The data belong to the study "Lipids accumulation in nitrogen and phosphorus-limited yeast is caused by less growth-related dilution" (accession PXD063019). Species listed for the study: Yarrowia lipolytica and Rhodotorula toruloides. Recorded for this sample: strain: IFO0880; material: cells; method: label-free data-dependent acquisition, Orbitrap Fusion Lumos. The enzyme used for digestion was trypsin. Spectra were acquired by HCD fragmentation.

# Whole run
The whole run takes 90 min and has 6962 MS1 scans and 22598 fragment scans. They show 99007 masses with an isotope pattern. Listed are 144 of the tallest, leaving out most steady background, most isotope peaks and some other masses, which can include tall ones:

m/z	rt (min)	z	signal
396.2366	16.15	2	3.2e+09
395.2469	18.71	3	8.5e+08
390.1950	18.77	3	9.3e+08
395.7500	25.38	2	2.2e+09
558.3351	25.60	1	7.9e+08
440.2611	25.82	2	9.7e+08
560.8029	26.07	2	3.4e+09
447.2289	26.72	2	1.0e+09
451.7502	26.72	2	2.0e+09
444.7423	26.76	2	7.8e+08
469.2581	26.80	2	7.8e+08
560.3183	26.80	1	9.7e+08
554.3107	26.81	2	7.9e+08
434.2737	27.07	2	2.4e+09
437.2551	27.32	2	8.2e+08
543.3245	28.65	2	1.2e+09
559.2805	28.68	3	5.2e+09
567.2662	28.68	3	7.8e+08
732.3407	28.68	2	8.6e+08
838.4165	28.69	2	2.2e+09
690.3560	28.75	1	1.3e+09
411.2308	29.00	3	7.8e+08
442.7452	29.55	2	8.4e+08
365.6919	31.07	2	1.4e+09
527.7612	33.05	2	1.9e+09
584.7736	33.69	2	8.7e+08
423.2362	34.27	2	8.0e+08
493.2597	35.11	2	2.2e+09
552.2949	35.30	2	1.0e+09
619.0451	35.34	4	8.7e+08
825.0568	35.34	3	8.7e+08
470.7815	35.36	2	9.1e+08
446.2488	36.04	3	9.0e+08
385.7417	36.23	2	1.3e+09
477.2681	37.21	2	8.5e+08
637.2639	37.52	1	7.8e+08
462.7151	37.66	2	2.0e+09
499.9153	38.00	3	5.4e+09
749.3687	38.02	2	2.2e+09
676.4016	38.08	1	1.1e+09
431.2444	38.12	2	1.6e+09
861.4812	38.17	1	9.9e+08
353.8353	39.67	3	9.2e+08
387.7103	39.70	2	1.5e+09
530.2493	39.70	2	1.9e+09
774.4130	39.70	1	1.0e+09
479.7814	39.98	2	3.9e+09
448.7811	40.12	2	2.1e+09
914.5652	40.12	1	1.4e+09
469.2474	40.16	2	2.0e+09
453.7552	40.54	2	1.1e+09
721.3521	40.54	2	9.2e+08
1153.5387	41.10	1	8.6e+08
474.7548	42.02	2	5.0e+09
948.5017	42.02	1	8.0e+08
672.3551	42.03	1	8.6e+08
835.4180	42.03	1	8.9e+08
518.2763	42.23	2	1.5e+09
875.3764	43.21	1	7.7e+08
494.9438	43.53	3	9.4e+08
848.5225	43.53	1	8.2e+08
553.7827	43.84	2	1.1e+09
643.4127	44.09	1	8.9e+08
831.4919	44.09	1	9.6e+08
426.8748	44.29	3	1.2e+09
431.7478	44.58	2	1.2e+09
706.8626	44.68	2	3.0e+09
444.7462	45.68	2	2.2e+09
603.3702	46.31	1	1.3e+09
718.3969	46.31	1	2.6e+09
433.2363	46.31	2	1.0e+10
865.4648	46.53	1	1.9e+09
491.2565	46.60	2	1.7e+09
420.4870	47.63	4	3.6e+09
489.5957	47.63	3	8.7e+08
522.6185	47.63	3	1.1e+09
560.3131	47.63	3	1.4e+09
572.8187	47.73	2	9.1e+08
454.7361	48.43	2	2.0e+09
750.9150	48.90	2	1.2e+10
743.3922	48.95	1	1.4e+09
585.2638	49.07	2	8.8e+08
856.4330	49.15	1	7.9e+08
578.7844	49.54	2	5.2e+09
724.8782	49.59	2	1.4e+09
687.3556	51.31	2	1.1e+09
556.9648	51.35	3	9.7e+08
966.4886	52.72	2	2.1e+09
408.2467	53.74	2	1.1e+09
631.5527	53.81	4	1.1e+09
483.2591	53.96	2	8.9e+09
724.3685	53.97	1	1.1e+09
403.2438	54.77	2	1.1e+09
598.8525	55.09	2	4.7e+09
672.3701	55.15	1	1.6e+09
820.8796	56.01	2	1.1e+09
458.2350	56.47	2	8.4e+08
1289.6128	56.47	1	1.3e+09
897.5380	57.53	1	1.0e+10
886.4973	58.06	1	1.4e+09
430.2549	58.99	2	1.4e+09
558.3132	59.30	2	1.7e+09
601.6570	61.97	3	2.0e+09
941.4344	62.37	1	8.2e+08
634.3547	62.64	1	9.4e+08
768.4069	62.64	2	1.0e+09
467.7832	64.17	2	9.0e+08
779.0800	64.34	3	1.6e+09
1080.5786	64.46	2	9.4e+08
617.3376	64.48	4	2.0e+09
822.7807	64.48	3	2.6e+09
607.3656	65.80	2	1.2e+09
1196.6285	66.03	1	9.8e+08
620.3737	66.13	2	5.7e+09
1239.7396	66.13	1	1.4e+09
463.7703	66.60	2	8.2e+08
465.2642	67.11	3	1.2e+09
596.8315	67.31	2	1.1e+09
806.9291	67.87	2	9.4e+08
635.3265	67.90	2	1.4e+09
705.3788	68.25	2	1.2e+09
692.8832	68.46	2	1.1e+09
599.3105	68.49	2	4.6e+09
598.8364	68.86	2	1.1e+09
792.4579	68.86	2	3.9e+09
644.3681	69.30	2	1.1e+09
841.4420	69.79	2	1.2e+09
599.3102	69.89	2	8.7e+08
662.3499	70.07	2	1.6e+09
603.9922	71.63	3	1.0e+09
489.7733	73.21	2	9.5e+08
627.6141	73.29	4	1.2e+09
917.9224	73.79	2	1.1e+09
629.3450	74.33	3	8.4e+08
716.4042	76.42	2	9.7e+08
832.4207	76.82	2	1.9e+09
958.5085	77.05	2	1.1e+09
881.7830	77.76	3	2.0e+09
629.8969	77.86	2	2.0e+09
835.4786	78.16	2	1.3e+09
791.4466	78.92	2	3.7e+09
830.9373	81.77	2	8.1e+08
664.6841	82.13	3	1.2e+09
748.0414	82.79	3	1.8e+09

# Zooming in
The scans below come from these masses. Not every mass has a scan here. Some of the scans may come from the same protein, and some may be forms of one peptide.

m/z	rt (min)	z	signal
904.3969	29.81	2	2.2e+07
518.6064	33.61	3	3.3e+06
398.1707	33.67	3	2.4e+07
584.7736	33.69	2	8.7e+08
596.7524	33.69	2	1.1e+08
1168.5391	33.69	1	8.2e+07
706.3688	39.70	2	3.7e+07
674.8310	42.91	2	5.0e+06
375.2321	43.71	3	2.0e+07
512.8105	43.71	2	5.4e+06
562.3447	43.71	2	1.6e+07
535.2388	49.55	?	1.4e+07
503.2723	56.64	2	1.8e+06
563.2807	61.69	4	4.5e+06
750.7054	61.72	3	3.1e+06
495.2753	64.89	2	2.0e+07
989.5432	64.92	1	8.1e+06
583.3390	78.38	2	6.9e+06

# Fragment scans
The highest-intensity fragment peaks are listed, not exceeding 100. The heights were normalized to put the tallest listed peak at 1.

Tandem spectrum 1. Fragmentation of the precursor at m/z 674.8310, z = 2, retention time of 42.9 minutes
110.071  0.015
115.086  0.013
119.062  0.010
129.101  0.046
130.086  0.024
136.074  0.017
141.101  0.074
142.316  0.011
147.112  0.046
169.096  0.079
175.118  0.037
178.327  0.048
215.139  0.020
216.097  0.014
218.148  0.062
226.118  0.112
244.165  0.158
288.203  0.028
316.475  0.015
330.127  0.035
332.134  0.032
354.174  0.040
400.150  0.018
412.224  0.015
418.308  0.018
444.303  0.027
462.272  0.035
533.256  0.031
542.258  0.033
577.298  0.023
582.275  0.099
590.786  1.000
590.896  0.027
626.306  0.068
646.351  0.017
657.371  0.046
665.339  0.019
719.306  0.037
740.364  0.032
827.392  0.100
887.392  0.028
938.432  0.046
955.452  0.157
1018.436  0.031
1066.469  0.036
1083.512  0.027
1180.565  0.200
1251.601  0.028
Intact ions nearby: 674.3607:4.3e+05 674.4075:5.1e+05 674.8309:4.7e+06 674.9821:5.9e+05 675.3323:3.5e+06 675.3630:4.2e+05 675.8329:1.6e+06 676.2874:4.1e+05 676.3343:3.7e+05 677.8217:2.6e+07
Possible sequences: {"PAPQQSYDMLAK": "99%"}
Source protein: RHTO0S10e06964g1_1 (FGENESH: predicted gene_6.115, A0A061BBH9)
Peak annotations: 129.101 y1-H2O; 130.086 y1-NH3; 136.074 immonium Y; 141.101 a2; 147.112 y1; 169.096 b2; 216.097 int QS; 218.148 y2; 226.118 int PQ; 354.174 int PQQ; 462.272 y4; 533.256 y9-H2O 2+; 542.258 y9 2+; 577.298 y5; 582.275 y10-NH3 2+; 590.786 y10 2+; 626.306 y11 2+; 740.364 y6; 827.392 y7; 887.392 b8; 938.432 y8-NH3; 955.452 y8; 1018.436 b9; 1066.469 y9-NH3; 1083.512 y9; 1180.565 y10; 1251.601 y11

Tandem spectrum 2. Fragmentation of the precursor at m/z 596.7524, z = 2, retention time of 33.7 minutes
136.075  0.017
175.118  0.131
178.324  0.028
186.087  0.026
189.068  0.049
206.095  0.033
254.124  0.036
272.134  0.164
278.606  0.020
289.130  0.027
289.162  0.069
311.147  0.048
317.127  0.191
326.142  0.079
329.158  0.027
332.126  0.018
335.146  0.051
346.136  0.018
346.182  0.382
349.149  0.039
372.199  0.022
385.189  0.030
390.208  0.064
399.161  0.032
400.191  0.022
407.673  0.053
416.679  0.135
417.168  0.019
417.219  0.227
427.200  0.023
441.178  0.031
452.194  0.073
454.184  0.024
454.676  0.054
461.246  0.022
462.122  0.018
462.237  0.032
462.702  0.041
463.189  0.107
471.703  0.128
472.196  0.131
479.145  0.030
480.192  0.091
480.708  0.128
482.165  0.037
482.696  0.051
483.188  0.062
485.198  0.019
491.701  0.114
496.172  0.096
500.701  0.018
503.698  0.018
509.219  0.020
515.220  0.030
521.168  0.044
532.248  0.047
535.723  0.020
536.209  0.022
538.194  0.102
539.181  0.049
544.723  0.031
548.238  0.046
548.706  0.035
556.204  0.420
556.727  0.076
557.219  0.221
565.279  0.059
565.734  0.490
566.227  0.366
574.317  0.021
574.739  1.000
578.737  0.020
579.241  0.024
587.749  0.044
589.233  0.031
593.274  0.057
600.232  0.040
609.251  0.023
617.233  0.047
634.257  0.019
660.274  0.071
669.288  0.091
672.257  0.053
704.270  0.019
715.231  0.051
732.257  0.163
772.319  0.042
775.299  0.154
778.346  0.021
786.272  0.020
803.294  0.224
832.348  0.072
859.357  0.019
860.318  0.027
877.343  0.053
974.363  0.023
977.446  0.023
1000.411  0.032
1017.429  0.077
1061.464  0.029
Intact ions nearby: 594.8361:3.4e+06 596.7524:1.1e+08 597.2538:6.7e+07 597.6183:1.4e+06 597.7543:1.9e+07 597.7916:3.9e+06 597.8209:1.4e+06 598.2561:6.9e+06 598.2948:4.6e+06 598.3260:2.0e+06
Possible sequences: {"MGQYLDATNR and an aluminium ion in place of three protons (+23.958 Da), position not fixed by the fragments": "90%"}
Source protein: Aconitate hydratase, mitochondrial (AAT19DRAFT_11624, A0A2S9ZW40)
Peak annotations: 136.075 immonium Y; 175.118 y1; 189.068 b2; 272.134 y2-NH3; 289.130 a3; 289.162 y2; 317.127 b3; 372.199 y3-H2O; 390.208 y3; 452.194 a4; 461.246 y4; 480.192 b4; 565.279 a5; 587.749 precursor-H2O 2+; 593.274 b5; 600.232 y5; 715.231 b6-NH3; 732.257 b6; 775.299 a7; 786.272 b7-NH3; 803.294 b7; 859.357 y7-NH3; 1061.464 y9

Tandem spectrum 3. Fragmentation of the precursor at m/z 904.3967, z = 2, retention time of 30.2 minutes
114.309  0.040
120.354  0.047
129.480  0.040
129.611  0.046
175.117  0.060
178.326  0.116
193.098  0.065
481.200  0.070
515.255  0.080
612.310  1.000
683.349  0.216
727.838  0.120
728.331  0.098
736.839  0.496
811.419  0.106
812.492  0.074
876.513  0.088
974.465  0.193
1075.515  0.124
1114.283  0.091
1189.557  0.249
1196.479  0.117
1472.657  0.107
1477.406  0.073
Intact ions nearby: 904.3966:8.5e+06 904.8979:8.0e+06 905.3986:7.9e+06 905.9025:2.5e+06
Possible sequences: {"GYDPGENTYQAPPQDR": "99%"}
Source protein: Aconitate hydratase, mitochondrial (AAT19DRAFT_11624, A0A2S9ZW40)
Peak annotations: 175.117 y1; 193.098 a2; 515.255 y4; 612.310 y5; 683.349 y6; 727.838 y13-H2O 2+; 728.331 y13-NH3 2+; 736.839 y13 2+; 974.465 y8; 1075.515 y9; 1189.557 y10; 1196.479 b11; 1472.657 y13

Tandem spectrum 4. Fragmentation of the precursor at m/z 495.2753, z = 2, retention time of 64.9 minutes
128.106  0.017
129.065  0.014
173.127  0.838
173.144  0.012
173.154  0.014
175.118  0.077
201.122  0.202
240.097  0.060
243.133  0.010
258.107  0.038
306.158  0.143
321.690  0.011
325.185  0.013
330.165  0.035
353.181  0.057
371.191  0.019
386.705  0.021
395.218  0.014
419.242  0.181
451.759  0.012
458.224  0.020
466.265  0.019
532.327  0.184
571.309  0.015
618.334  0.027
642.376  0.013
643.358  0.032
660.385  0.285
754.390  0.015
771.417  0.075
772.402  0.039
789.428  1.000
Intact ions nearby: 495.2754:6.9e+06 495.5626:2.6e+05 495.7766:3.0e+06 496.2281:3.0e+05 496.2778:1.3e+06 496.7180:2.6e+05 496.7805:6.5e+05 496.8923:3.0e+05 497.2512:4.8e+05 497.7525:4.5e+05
Possible sequences: {"SIEQLLMR": "99%"}
Source protein: BY PROTMAP: gi|472588478|gb|EMS25950.1| programmed cell death protein 5 [Rhodosporidium toruloides NP11] gi|647396270|emb|CDR38294.1| RHTO0S03e07800g1_1 [Rhodosporidium toruloides] (FGENESH: predicted gene_1.546, A0A0K3C860)
Peak annotations: 173.127 a2; 175.118 y1; 201.122 b2; 240.097 int EQ-H2O; 243.133 int IE; 258.107 int EQ; 306.158 y2; 330.165 b3; 353.181 int IEQ-H2O; 371.191 int IEQ; 386.705 y6-NH3 2+; 395.218 y6 2+; 419.242 y3; 451.759 y7 2+; 458.224 b4; 532.327 y4; 571.309 b5; 643.358 y5-NH3; 660.385 y5; 771.417 y6-H2O; 772.402 y6-NH3; 789.428 y6

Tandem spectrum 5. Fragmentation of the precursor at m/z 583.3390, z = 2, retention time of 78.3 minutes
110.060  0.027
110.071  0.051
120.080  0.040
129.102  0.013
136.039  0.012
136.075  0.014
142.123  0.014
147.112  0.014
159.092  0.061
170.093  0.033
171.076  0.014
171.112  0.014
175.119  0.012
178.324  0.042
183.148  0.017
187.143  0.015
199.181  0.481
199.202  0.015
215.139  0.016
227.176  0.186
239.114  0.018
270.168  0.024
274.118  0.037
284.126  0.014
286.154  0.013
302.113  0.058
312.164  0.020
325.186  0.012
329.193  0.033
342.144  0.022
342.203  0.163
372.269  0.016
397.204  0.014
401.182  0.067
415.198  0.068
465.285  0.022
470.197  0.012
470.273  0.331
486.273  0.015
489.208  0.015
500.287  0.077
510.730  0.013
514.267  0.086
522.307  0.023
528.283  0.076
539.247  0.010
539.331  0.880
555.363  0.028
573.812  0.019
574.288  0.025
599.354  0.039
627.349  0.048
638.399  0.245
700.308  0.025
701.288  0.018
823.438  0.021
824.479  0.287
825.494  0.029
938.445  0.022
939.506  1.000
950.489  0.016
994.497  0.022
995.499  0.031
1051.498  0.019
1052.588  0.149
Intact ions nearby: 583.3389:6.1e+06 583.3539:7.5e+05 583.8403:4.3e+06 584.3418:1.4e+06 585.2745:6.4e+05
Possible sequences: {"ILDWVPIGPR": "99%"}
Source protein: Vesicular-fusion protein SEC18 (FGENESH: predicted gene_17.193, A0A0K3CPB9)
Peak annotations: 159.092 immonium W; 171.112 int IG; 175.119 y1; 199.181 a2; 227.176 b2; 270.168 y5 2+; 274.118 int DW-CO; 286.154 int WV; 302.113 int DW; 312.164 y3-NH3; 329.193 y3; 342.203 b3; 401.182 int DWV; 415.198 int LDW; 500.287 a4; 514.267 int LDWV; 522.307 y5-NH3; 528.283 b4; 539.331 y5; 599.354 a5; 627.349 b5; 638.399 y6; 824.479 y7; 939.506 y8; 1052.588 y9

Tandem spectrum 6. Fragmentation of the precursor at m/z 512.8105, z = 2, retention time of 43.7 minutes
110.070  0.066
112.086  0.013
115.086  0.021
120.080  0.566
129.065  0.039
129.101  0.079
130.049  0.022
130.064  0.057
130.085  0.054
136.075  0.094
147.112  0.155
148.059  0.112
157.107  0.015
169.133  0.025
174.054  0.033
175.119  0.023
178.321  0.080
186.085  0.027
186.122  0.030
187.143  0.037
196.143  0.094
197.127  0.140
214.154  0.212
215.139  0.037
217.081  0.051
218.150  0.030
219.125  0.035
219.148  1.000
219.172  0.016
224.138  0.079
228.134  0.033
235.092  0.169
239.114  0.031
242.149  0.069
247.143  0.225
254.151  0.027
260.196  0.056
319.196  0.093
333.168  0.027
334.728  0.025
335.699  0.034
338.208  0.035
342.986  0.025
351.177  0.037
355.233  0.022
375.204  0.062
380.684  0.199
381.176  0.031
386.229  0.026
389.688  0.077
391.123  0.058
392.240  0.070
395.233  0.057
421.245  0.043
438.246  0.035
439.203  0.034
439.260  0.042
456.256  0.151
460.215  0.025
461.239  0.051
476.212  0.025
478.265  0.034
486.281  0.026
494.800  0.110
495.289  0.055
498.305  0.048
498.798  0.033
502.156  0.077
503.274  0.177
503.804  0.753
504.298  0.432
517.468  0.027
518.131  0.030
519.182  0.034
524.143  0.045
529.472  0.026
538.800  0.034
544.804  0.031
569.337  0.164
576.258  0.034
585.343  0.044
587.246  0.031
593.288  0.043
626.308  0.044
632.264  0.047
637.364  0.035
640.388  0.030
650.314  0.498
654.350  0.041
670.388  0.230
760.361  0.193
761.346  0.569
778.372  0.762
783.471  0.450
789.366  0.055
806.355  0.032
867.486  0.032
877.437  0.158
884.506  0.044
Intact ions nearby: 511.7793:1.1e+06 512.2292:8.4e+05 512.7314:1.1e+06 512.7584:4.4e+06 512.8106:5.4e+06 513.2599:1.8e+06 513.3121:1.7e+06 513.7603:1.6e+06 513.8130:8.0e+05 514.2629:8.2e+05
Possible sequences: {"QILTIHTAK": "99%"}
Source protein: Vesicular-fusion protein SEC18 (FGENESH: predicted gene_17.193, A0A0K3CPB9)
Peak annotations: 110.070 immonium H; 129.101 y1-H2O; 130.085 y1-NH3; 147.112 y1; 214.154 a2; 218.150 y2; 224.138 b2-H2O; 242.149 b2; 319.196 y3; 335.699 y6 2+; 338.208 b3-NH3; 355.233 b3; 392.240 y7 2+; 395.233 b7-H2O 2+; 438.246 y4-H2O; 439.260 b4-NH3; 456.256 y4; 503.804 precursor-H2O 2+; 504.298 precursor-NH3 2+; 569.337 y5; 670.388 y6; 783.471 y7

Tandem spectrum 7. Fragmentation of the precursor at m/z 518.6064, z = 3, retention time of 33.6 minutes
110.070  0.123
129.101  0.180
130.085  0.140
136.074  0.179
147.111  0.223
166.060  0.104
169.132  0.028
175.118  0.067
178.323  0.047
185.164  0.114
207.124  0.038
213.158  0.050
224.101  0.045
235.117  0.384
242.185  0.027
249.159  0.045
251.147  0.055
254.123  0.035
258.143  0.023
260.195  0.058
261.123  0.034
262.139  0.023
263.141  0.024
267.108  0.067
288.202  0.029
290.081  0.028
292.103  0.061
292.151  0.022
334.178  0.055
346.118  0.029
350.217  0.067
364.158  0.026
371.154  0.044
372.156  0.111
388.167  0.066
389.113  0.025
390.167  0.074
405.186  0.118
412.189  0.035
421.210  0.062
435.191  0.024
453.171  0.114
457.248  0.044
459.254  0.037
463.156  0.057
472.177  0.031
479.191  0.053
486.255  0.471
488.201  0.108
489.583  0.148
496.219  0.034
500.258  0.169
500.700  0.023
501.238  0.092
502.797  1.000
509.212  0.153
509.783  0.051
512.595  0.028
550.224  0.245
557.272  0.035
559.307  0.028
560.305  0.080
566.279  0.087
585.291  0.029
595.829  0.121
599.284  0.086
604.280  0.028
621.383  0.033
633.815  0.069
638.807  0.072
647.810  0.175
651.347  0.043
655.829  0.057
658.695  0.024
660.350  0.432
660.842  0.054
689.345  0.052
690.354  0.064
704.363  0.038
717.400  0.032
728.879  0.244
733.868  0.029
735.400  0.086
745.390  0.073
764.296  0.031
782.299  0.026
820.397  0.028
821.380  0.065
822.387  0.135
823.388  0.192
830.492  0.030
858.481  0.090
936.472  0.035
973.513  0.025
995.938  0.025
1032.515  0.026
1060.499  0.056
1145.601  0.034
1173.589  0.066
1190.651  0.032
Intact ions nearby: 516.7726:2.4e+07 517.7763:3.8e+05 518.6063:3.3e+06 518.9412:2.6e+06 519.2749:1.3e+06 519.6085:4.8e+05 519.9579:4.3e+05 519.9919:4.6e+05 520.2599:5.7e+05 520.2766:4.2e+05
Possible sequences: {"PHEADIRPGASYLK": "99%"}
Source protein: Aconitate hydratase, mitochondrial (AAT19DRAFT_11624, A0A2S9ZW40)
Peak annotations: 110.070 immonium H; 129.101 y1-H2O; 130.085 y1-NH3; 136.074 immonium Y; 147.111 y1; 207.124 a2; 235.117 b2; 242.185 y2-H2O; 260.195 y2; 267.108 int HE; 364.158 b3; 435.191 b4; 453.171 int HEAD; 486.255 y13 3+; 502.797 y9 2+; 550.224 b5; 557.272 b11-H2O 2+; 560.305 y10 2+; 566.279 b11 2+; 595.829 y11 2+; 638.807 b12-H2O 2+; 647.810 b12 2+; 651.347 y12-H2O 2+; 660.350 y12 2+; 728.879 y13 2+; 735.400 y7; 1190.651 y11

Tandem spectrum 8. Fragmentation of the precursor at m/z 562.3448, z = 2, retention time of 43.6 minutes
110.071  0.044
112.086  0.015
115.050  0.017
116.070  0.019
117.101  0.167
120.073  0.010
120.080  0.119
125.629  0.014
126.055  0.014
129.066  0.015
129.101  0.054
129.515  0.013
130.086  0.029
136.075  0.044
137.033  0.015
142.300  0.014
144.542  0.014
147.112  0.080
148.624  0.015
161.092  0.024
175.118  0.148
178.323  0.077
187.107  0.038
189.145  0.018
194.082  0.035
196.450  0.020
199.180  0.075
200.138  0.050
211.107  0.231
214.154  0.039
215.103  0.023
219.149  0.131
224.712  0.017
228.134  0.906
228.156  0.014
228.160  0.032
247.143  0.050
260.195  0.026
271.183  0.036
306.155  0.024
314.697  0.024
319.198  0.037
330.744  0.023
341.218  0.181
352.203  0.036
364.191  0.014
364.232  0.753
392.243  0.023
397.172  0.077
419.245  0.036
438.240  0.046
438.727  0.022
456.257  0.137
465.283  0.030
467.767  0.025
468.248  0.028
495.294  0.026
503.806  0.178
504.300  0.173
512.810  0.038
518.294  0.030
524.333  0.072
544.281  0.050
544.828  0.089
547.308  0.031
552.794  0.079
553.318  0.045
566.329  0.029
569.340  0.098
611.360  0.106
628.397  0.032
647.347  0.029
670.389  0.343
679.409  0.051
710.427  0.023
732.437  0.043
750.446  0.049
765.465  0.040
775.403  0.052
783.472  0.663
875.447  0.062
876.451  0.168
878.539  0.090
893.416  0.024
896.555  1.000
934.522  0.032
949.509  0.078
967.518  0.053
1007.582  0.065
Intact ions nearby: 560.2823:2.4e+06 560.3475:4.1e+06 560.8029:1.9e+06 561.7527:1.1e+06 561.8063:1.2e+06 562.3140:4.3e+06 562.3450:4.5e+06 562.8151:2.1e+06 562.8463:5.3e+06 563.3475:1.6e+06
Relative to scan 6, the neutral mass is about 99.07 Da heavier. The two peak together, so the shorter may have broken off the longer in the ion source. Recurring here: that scan's y1, y3, y4, y5, y6, y7 and y7 2+. Moved by the same mass: scan 6's b2 to 341.218 (b3 here).
Possible sequences: {"VQILTIHTAK": "99%"}
Source protein: Vesicular-fusion protein SEC18 (FGENESH: predicted gene_17.193, A0A0K3CPB9)
Peak annotations: 110.071 immonium H; 129.101 y1-H2O; 130.086 y1-NH3; 147.112 y1; 200.138 a2; 211.107 b2-NH3; 228.134 b2; 319.198 y3; 341.218 b3; 392.243 y7 2+; 456.257 y4; 465.283 int LTIH; 503.806 y9-H2O 2+; 504.300 y9-NH3 2+; 512.810 y9 2+; 569.340 y5; 670.389 y6; 765.465 y7-H2O; 783.472 y7; 878.539 y8-H2O; 896.555 y8; 1007.582 y9-NH3

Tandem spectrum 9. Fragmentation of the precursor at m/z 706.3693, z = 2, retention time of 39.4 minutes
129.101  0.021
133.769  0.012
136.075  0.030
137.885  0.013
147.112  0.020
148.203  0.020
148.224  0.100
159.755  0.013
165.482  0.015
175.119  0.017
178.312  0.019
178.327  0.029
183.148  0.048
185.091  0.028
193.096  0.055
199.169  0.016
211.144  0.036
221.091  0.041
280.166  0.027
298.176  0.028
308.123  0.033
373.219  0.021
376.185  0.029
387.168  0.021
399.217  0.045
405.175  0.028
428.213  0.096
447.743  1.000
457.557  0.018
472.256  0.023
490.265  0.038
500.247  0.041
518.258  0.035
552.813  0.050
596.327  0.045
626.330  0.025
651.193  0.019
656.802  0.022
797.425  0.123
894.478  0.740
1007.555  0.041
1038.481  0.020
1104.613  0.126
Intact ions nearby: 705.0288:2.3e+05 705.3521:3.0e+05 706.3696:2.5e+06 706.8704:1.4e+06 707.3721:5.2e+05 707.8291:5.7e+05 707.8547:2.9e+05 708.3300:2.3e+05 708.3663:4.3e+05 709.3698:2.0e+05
Possible sequences: {"GYSPLPPAQQPTR": "99%"}
Source protein: Vesicular-fusion protein SEC18 (FGENESH: predicted gene_17.193, A0A0K3CPB9)
Peak annotations: 136.075 immonium Y; 175.119 y1; 183.148 int PL-CO; 185.091 int SP; 193.096 a2; 211.144 int PL; 221.091 b2; 280.166 int SPL-H2O; 298.176 int SPL; 308.123 b3; 373.219 y3; 387.168 b4-H2O; 399.217 y7 2+; 405.175 b4; 447.743 y8 2+; 490.265 a5; 500.247 b5-H2O; 518.258 b5; 552.813 y10 2+; 596.327 y11 2+; 797.425 y7; 894.478 y8; 1007.555 y9; 1104.613 y10

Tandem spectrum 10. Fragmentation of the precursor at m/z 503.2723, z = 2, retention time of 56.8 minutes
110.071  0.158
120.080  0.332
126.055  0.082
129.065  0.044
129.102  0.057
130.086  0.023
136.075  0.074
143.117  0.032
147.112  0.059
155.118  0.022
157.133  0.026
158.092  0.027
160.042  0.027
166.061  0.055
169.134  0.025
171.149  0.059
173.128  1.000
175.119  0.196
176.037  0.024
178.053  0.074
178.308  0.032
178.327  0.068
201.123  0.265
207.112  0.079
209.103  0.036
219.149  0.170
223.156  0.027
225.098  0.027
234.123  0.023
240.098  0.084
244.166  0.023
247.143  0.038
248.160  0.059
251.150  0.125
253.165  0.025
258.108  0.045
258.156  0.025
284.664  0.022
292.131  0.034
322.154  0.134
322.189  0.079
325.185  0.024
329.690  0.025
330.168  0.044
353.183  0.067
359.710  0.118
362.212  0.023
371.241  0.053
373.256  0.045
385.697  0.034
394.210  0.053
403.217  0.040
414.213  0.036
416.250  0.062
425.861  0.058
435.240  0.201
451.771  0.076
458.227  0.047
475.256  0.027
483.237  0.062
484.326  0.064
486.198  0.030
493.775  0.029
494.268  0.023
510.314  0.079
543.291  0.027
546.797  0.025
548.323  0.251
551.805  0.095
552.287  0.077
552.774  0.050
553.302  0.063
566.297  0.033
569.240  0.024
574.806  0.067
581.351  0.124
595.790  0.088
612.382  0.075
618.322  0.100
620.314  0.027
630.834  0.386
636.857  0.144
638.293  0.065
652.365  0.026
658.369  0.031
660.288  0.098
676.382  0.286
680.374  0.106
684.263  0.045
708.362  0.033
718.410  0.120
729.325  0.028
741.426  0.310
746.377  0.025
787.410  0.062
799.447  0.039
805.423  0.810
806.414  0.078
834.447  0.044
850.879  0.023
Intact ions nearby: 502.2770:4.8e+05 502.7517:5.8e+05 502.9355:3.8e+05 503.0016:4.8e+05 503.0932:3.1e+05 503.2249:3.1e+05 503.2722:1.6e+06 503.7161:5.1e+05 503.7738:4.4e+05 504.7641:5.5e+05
Relative to scan 4, this peptide measures about 15.99 Da heavier. The peaks in common include that scan's b2, b3, b4 and y1. Moved by the same mass: that scan's y2 to 322.154, y3 to 435.240, y4 to 548.323, y5 to 676.382, y6 to 805.423.
Possible sequences: {"SIEQLLM(ox)R": "99%"}
Source protein: BY PROTMAP: gi|472588478|gb|EMS25950.1| programmed cell death protein 5 [Rhodosporidium toruloides NP11] gi|647396270|emb|CDR38294.1| RHTO0S03e07800g1_1 [Rhodosporidium toruloides] (FGENESH: predicted gene_1.546, A0A0K3C860)
Peak annotations: 158.092 y1-NH3; 173.128 a2; 175.119 y1; 201.123 b2; 258.156 y2-CH4SO; 322.154 y2; 330.168 b3; 371.241 y3-CH4SO; 394.210 y6-H2O 2+; 403.217 y6 2+; 435.240 y3; 458.227 b4; 484.326 y4-CH4SO; 494.268 precursor-H2O 2+; 548.323 y4; 553.302 b5-H2O; 612.382 y5-CH4SO; 676.382 y5; 741.426 y6-CH4SO; 787.410 y6-H2O; 805.423 y6

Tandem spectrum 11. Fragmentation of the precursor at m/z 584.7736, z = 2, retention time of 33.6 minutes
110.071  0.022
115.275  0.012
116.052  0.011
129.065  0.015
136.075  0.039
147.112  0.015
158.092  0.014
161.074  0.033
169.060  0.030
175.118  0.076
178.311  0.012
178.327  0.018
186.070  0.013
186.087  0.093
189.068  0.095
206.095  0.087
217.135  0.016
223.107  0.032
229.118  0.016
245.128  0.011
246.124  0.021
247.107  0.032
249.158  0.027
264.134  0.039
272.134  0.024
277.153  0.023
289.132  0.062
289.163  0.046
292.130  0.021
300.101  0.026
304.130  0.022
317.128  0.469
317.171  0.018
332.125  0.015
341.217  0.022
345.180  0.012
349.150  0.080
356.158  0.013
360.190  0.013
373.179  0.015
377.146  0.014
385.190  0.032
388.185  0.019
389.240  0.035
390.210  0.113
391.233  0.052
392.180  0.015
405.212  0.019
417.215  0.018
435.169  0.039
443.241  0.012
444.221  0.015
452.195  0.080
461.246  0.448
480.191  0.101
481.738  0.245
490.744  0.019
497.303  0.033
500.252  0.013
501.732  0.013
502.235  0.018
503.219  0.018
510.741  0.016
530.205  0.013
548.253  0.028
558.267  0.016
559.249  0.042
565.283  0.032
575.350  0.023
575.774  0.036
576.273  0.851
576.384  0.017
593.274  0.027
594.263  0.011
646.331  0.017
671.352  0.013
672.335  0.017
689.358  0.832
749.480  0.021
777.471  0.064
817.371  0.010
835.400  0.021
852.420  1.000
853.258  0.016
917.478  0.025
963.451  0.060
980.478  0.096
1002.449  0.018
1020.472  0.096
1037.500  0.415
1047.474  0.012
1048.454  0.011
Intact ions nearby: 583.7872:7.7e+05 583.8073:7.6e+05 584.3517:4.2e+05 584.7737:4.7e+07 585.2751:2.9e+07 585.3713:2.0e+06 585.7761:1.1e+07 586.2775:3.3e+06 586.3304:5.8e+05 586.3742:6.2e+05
Compared with scan 2, this peptide measures about 23.96 Da lighter. Shared peaks include that scan's b2, b3, b4, b5, y1, y2, y3 and y4. Shifted by that mass: scan 2's y5 to 576.273, y9 to 1037.500.
Possible sequences: {"MGQYLDATNR": "99%"}
Source protein: Aconitate hydratase, mitochondrial (AAT19DRAFT_11624, A0A2S9ZW40)
Peak annotations: 136.075 immonium Y; 158.092 y1-NH3; 161.074 a2; 175.118 y1; 186.087 int GQ; 189.068 b2; 229.118 int LD; 249.158 int YL-CO; 264.134 int QY-CO; 272.134 y2-NH3; 277.153 int YL; 289.132 a3; 289.163 y2; 292.130 int QY; 300.101 b3-NH3; 317.128 b3; 345.180 y6 2+; 349.150 int GQY; 373.179 y3-NH3; 390.210 y3; 392.180 int YLD; 405.212 int QYL; 444.221 y4-NH3; 452.195 a4; 461.246 y4; 480.191 b4; 481.738 y8-H2O 2+; 490.744 y8 2+; 510.741 y9-NH3 2+; 558.267 y5-H2O; 559.249 y5-NH3; 565.283 a5; 575.774 precursor-H2O 2+; 576.273 y5; 593.274 b5; 671.352 y6-H2O; 672.335 y6-NH3; 689.358 y6; 835.400 y7-NH3; 852.420 y7; 963.451 y8-NH3; 980.478 y8; 1020.472 y9-NH3; 1037.500 y9

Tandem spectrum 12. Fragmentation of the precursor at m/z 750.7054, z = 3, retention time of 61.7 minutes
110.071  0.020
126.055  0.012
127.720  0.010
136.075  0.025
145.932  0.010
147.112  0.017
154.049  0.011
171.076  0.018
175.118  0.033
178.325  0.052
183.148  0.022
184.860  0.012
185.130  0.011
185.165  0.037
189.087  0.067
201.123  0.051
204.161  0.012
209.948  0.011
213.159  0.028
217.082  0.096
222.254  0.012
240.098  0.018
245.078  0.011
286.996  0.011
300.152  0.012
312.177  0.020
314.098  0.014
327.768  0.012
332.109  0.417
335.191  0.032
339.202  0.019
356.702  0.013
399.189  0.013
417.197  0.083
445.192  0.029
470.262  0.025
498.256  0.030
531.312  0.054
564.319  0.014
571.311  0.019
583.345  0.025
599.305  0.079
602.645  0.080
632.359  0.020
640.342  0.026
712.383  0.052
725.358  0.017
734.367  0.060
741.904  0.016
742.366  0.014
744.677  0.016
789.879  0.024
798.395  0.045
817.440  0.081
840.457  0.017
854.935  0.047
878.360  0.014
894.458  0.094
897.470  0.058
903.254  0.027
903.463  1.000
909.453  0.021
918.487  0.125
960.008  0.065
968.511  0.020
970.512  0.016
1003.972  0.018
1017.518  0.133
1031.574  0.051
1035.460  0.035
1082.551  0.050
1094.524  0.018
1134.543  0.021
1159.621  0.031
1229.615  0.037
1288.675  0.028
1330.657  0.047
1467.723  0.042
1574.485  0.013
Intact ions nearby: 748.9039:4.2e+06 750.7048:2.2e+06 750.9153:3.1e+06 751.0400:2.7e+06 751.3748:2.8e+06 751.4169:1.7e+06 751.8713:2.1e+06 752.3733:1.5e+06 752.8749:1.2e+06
Possible sequences: {"SEDIPLQHTFNAGQITWHR": "99%"}
Source protein: Aconitate hydratase, mitochondrial (AAT19DRAFT_11624, A0A2S9ZW40)
Peak annotations: 110.071 immonium H; 175.118 y1; 189.087 a2; 217.082 b2; 245.078 int ED; 300.152 y4 2+; 312.177 y2; 314.098 b3-H2O; 332.109 b3; 339.202 int PLQ; 356.702 y5 2+; 417.197 a4; 445.192 b4; 498.256 y3; 599.305 y4; 640.342 y16 3+; 712.383 y5; 725.358 y12-H2O 2+; 734.367 y12 2+; 789.879 y13-NH3 2+; 798.395 y13 2+; 840.457 y6; 854.935 y14 2+; 894.458 y15-H2O 2+; 897.470 y7; 903.463 y15 2+; 960.008 y16 2+; 968.511 y8; 1017.518 y17 2+; 1082.551 y9; 1229.615 y10; 1330.657 y11; 1467.723 y12
Apparently also in the isolation window: VLEQLTGQTPVTSK [z=2] - 147.112 y1; 213.159 b2; 335.191 y3; 470.262 b4; 531.312 y5; 583.345 b5; 632.359 y6; 817.440 y8; 918.487 y9; 1031.574 y10; 1288.675 y12

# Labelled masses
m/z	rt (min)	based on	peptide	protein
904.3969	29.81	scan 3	GYDPGENTYQAPPQDR	Aconitate hydratase, mitochondrial (A0A2S9ZW40)
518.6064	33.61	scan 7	PHEADIRPGASYLK	Aconitate hydratase, mitochondrial (A0A2S9ZW40)
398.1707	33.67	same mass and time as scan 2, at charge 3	MGQYLDATNR with an aluminium ion in place of three protons (+23.958 Da); the site is not settled	Aconitate hydratase, mitochondrial (A0A2S9ZW40)
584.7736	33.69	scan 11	MGQYLDATNR	Aconitate hydratase, mitochondrial (A0A2S9ZW40)
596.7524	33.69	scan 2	MGQYLDATNR with an aluminium ion in place of three protons (+23.958 Da) (unlocalised)	Aconitate hydratase, mitochondrial (A0A2S9ZW40)
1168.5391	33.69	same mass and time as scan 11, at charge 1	MGQYLDATNR	Aconitate hydratase, mitochondrial (A0A2S9ZW40)
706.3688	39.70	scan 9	GYSPLPPAQQPTR	Vesicular-fusion protein SEC18 (A0A0K3CPB9)
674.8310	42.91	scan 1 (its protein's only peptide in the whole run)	PAPQQSYDMLAK	RHTO0S10e06964g1_1 (A0A061BBH9) (rests on one peptide)
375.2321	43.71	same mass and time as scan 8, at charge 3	VQILTIHTAK	Vesicular-fusion protein SEC18 (A0A0K3CPB9)
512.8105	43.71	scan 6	QILTIHTAK	Vesicular-fusion protein SEC18 (A0A0K3CPB9)
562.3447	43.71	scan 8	VQILTIHTAK	Vesicular-fusion protein SEC18 (A0A0K3CPB9)
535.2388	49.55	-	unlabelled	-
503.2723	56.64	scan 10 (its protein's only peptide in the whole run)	SIEQLLM(ox)R	BY PROTMAP: gi|472588478|gb|EMS25950.1| programmed cell death protein 5 [Rhodosporidium toruloides NP11] gi|647396270|emb|CDR38294.1| RHTO0S03e07800g1_1 [Rhodosporidium toruloides] (A0A0K3C860) (rests on one peptide)
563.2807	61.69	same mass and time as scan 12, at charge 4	SEDIPLQHTFNAGQITWHR	Aconitate hydratase, mitochondrial (A0A2S9ZW40)
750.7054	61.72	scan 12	SEDIPLQHTFNAGQITWHR	Aconitate hydratase, mitochondrial (A0A2S9ZW40)
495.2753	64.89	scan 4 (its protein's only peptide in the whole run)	SIEQLLMR	BY PROTMAP: gi|472588478|gb|EMS25950.1| programmed cell death protein 5 [Rhodosporidium toruloides NP11] gi|647396270|emb|CDR38294.1| RHTO0S03e07800g1_1 [Rhodosporidium toruloides] (A0A0K3C860) (rests on one peptide)
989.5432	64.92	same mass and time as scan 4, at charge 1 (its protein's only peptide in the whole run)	SIEQLLMR	BY PROTMAP: gi|472588478|gb|EMS25950.1| programmed cell death protein 5 [Rhodosporidium toruloides NP11] gi|647396270|emb|CDR38294.1| RHTO0S03e07800g1_1 [Rhodosporidium toruloides] (A0A0K3C860) (rests on one peptide)
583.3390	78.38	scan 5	ILDWVPIGPR	Vesicular-fusion protein SEC18 (A0A0K3CPB9)

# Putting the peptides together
- Scans 2, 3, 7, 11 and 12: 4 peptides of Aconitate hydratase, mitochondrial (AAT19DRAFT_11624, A0A2S9ZW40). These scans cover residues 79-92, 305-314, 538-553 and 752-770 of its 783 residues.
- Scans 5, 6, 8 and 9: 4 peptides of Vesicular-fusion protein SEC18 (FGENESH: predicted gene_17.193, A0A0K3CPB9). These scans cover residues 19-31, 473-482 and 675-684 of its 821 residues.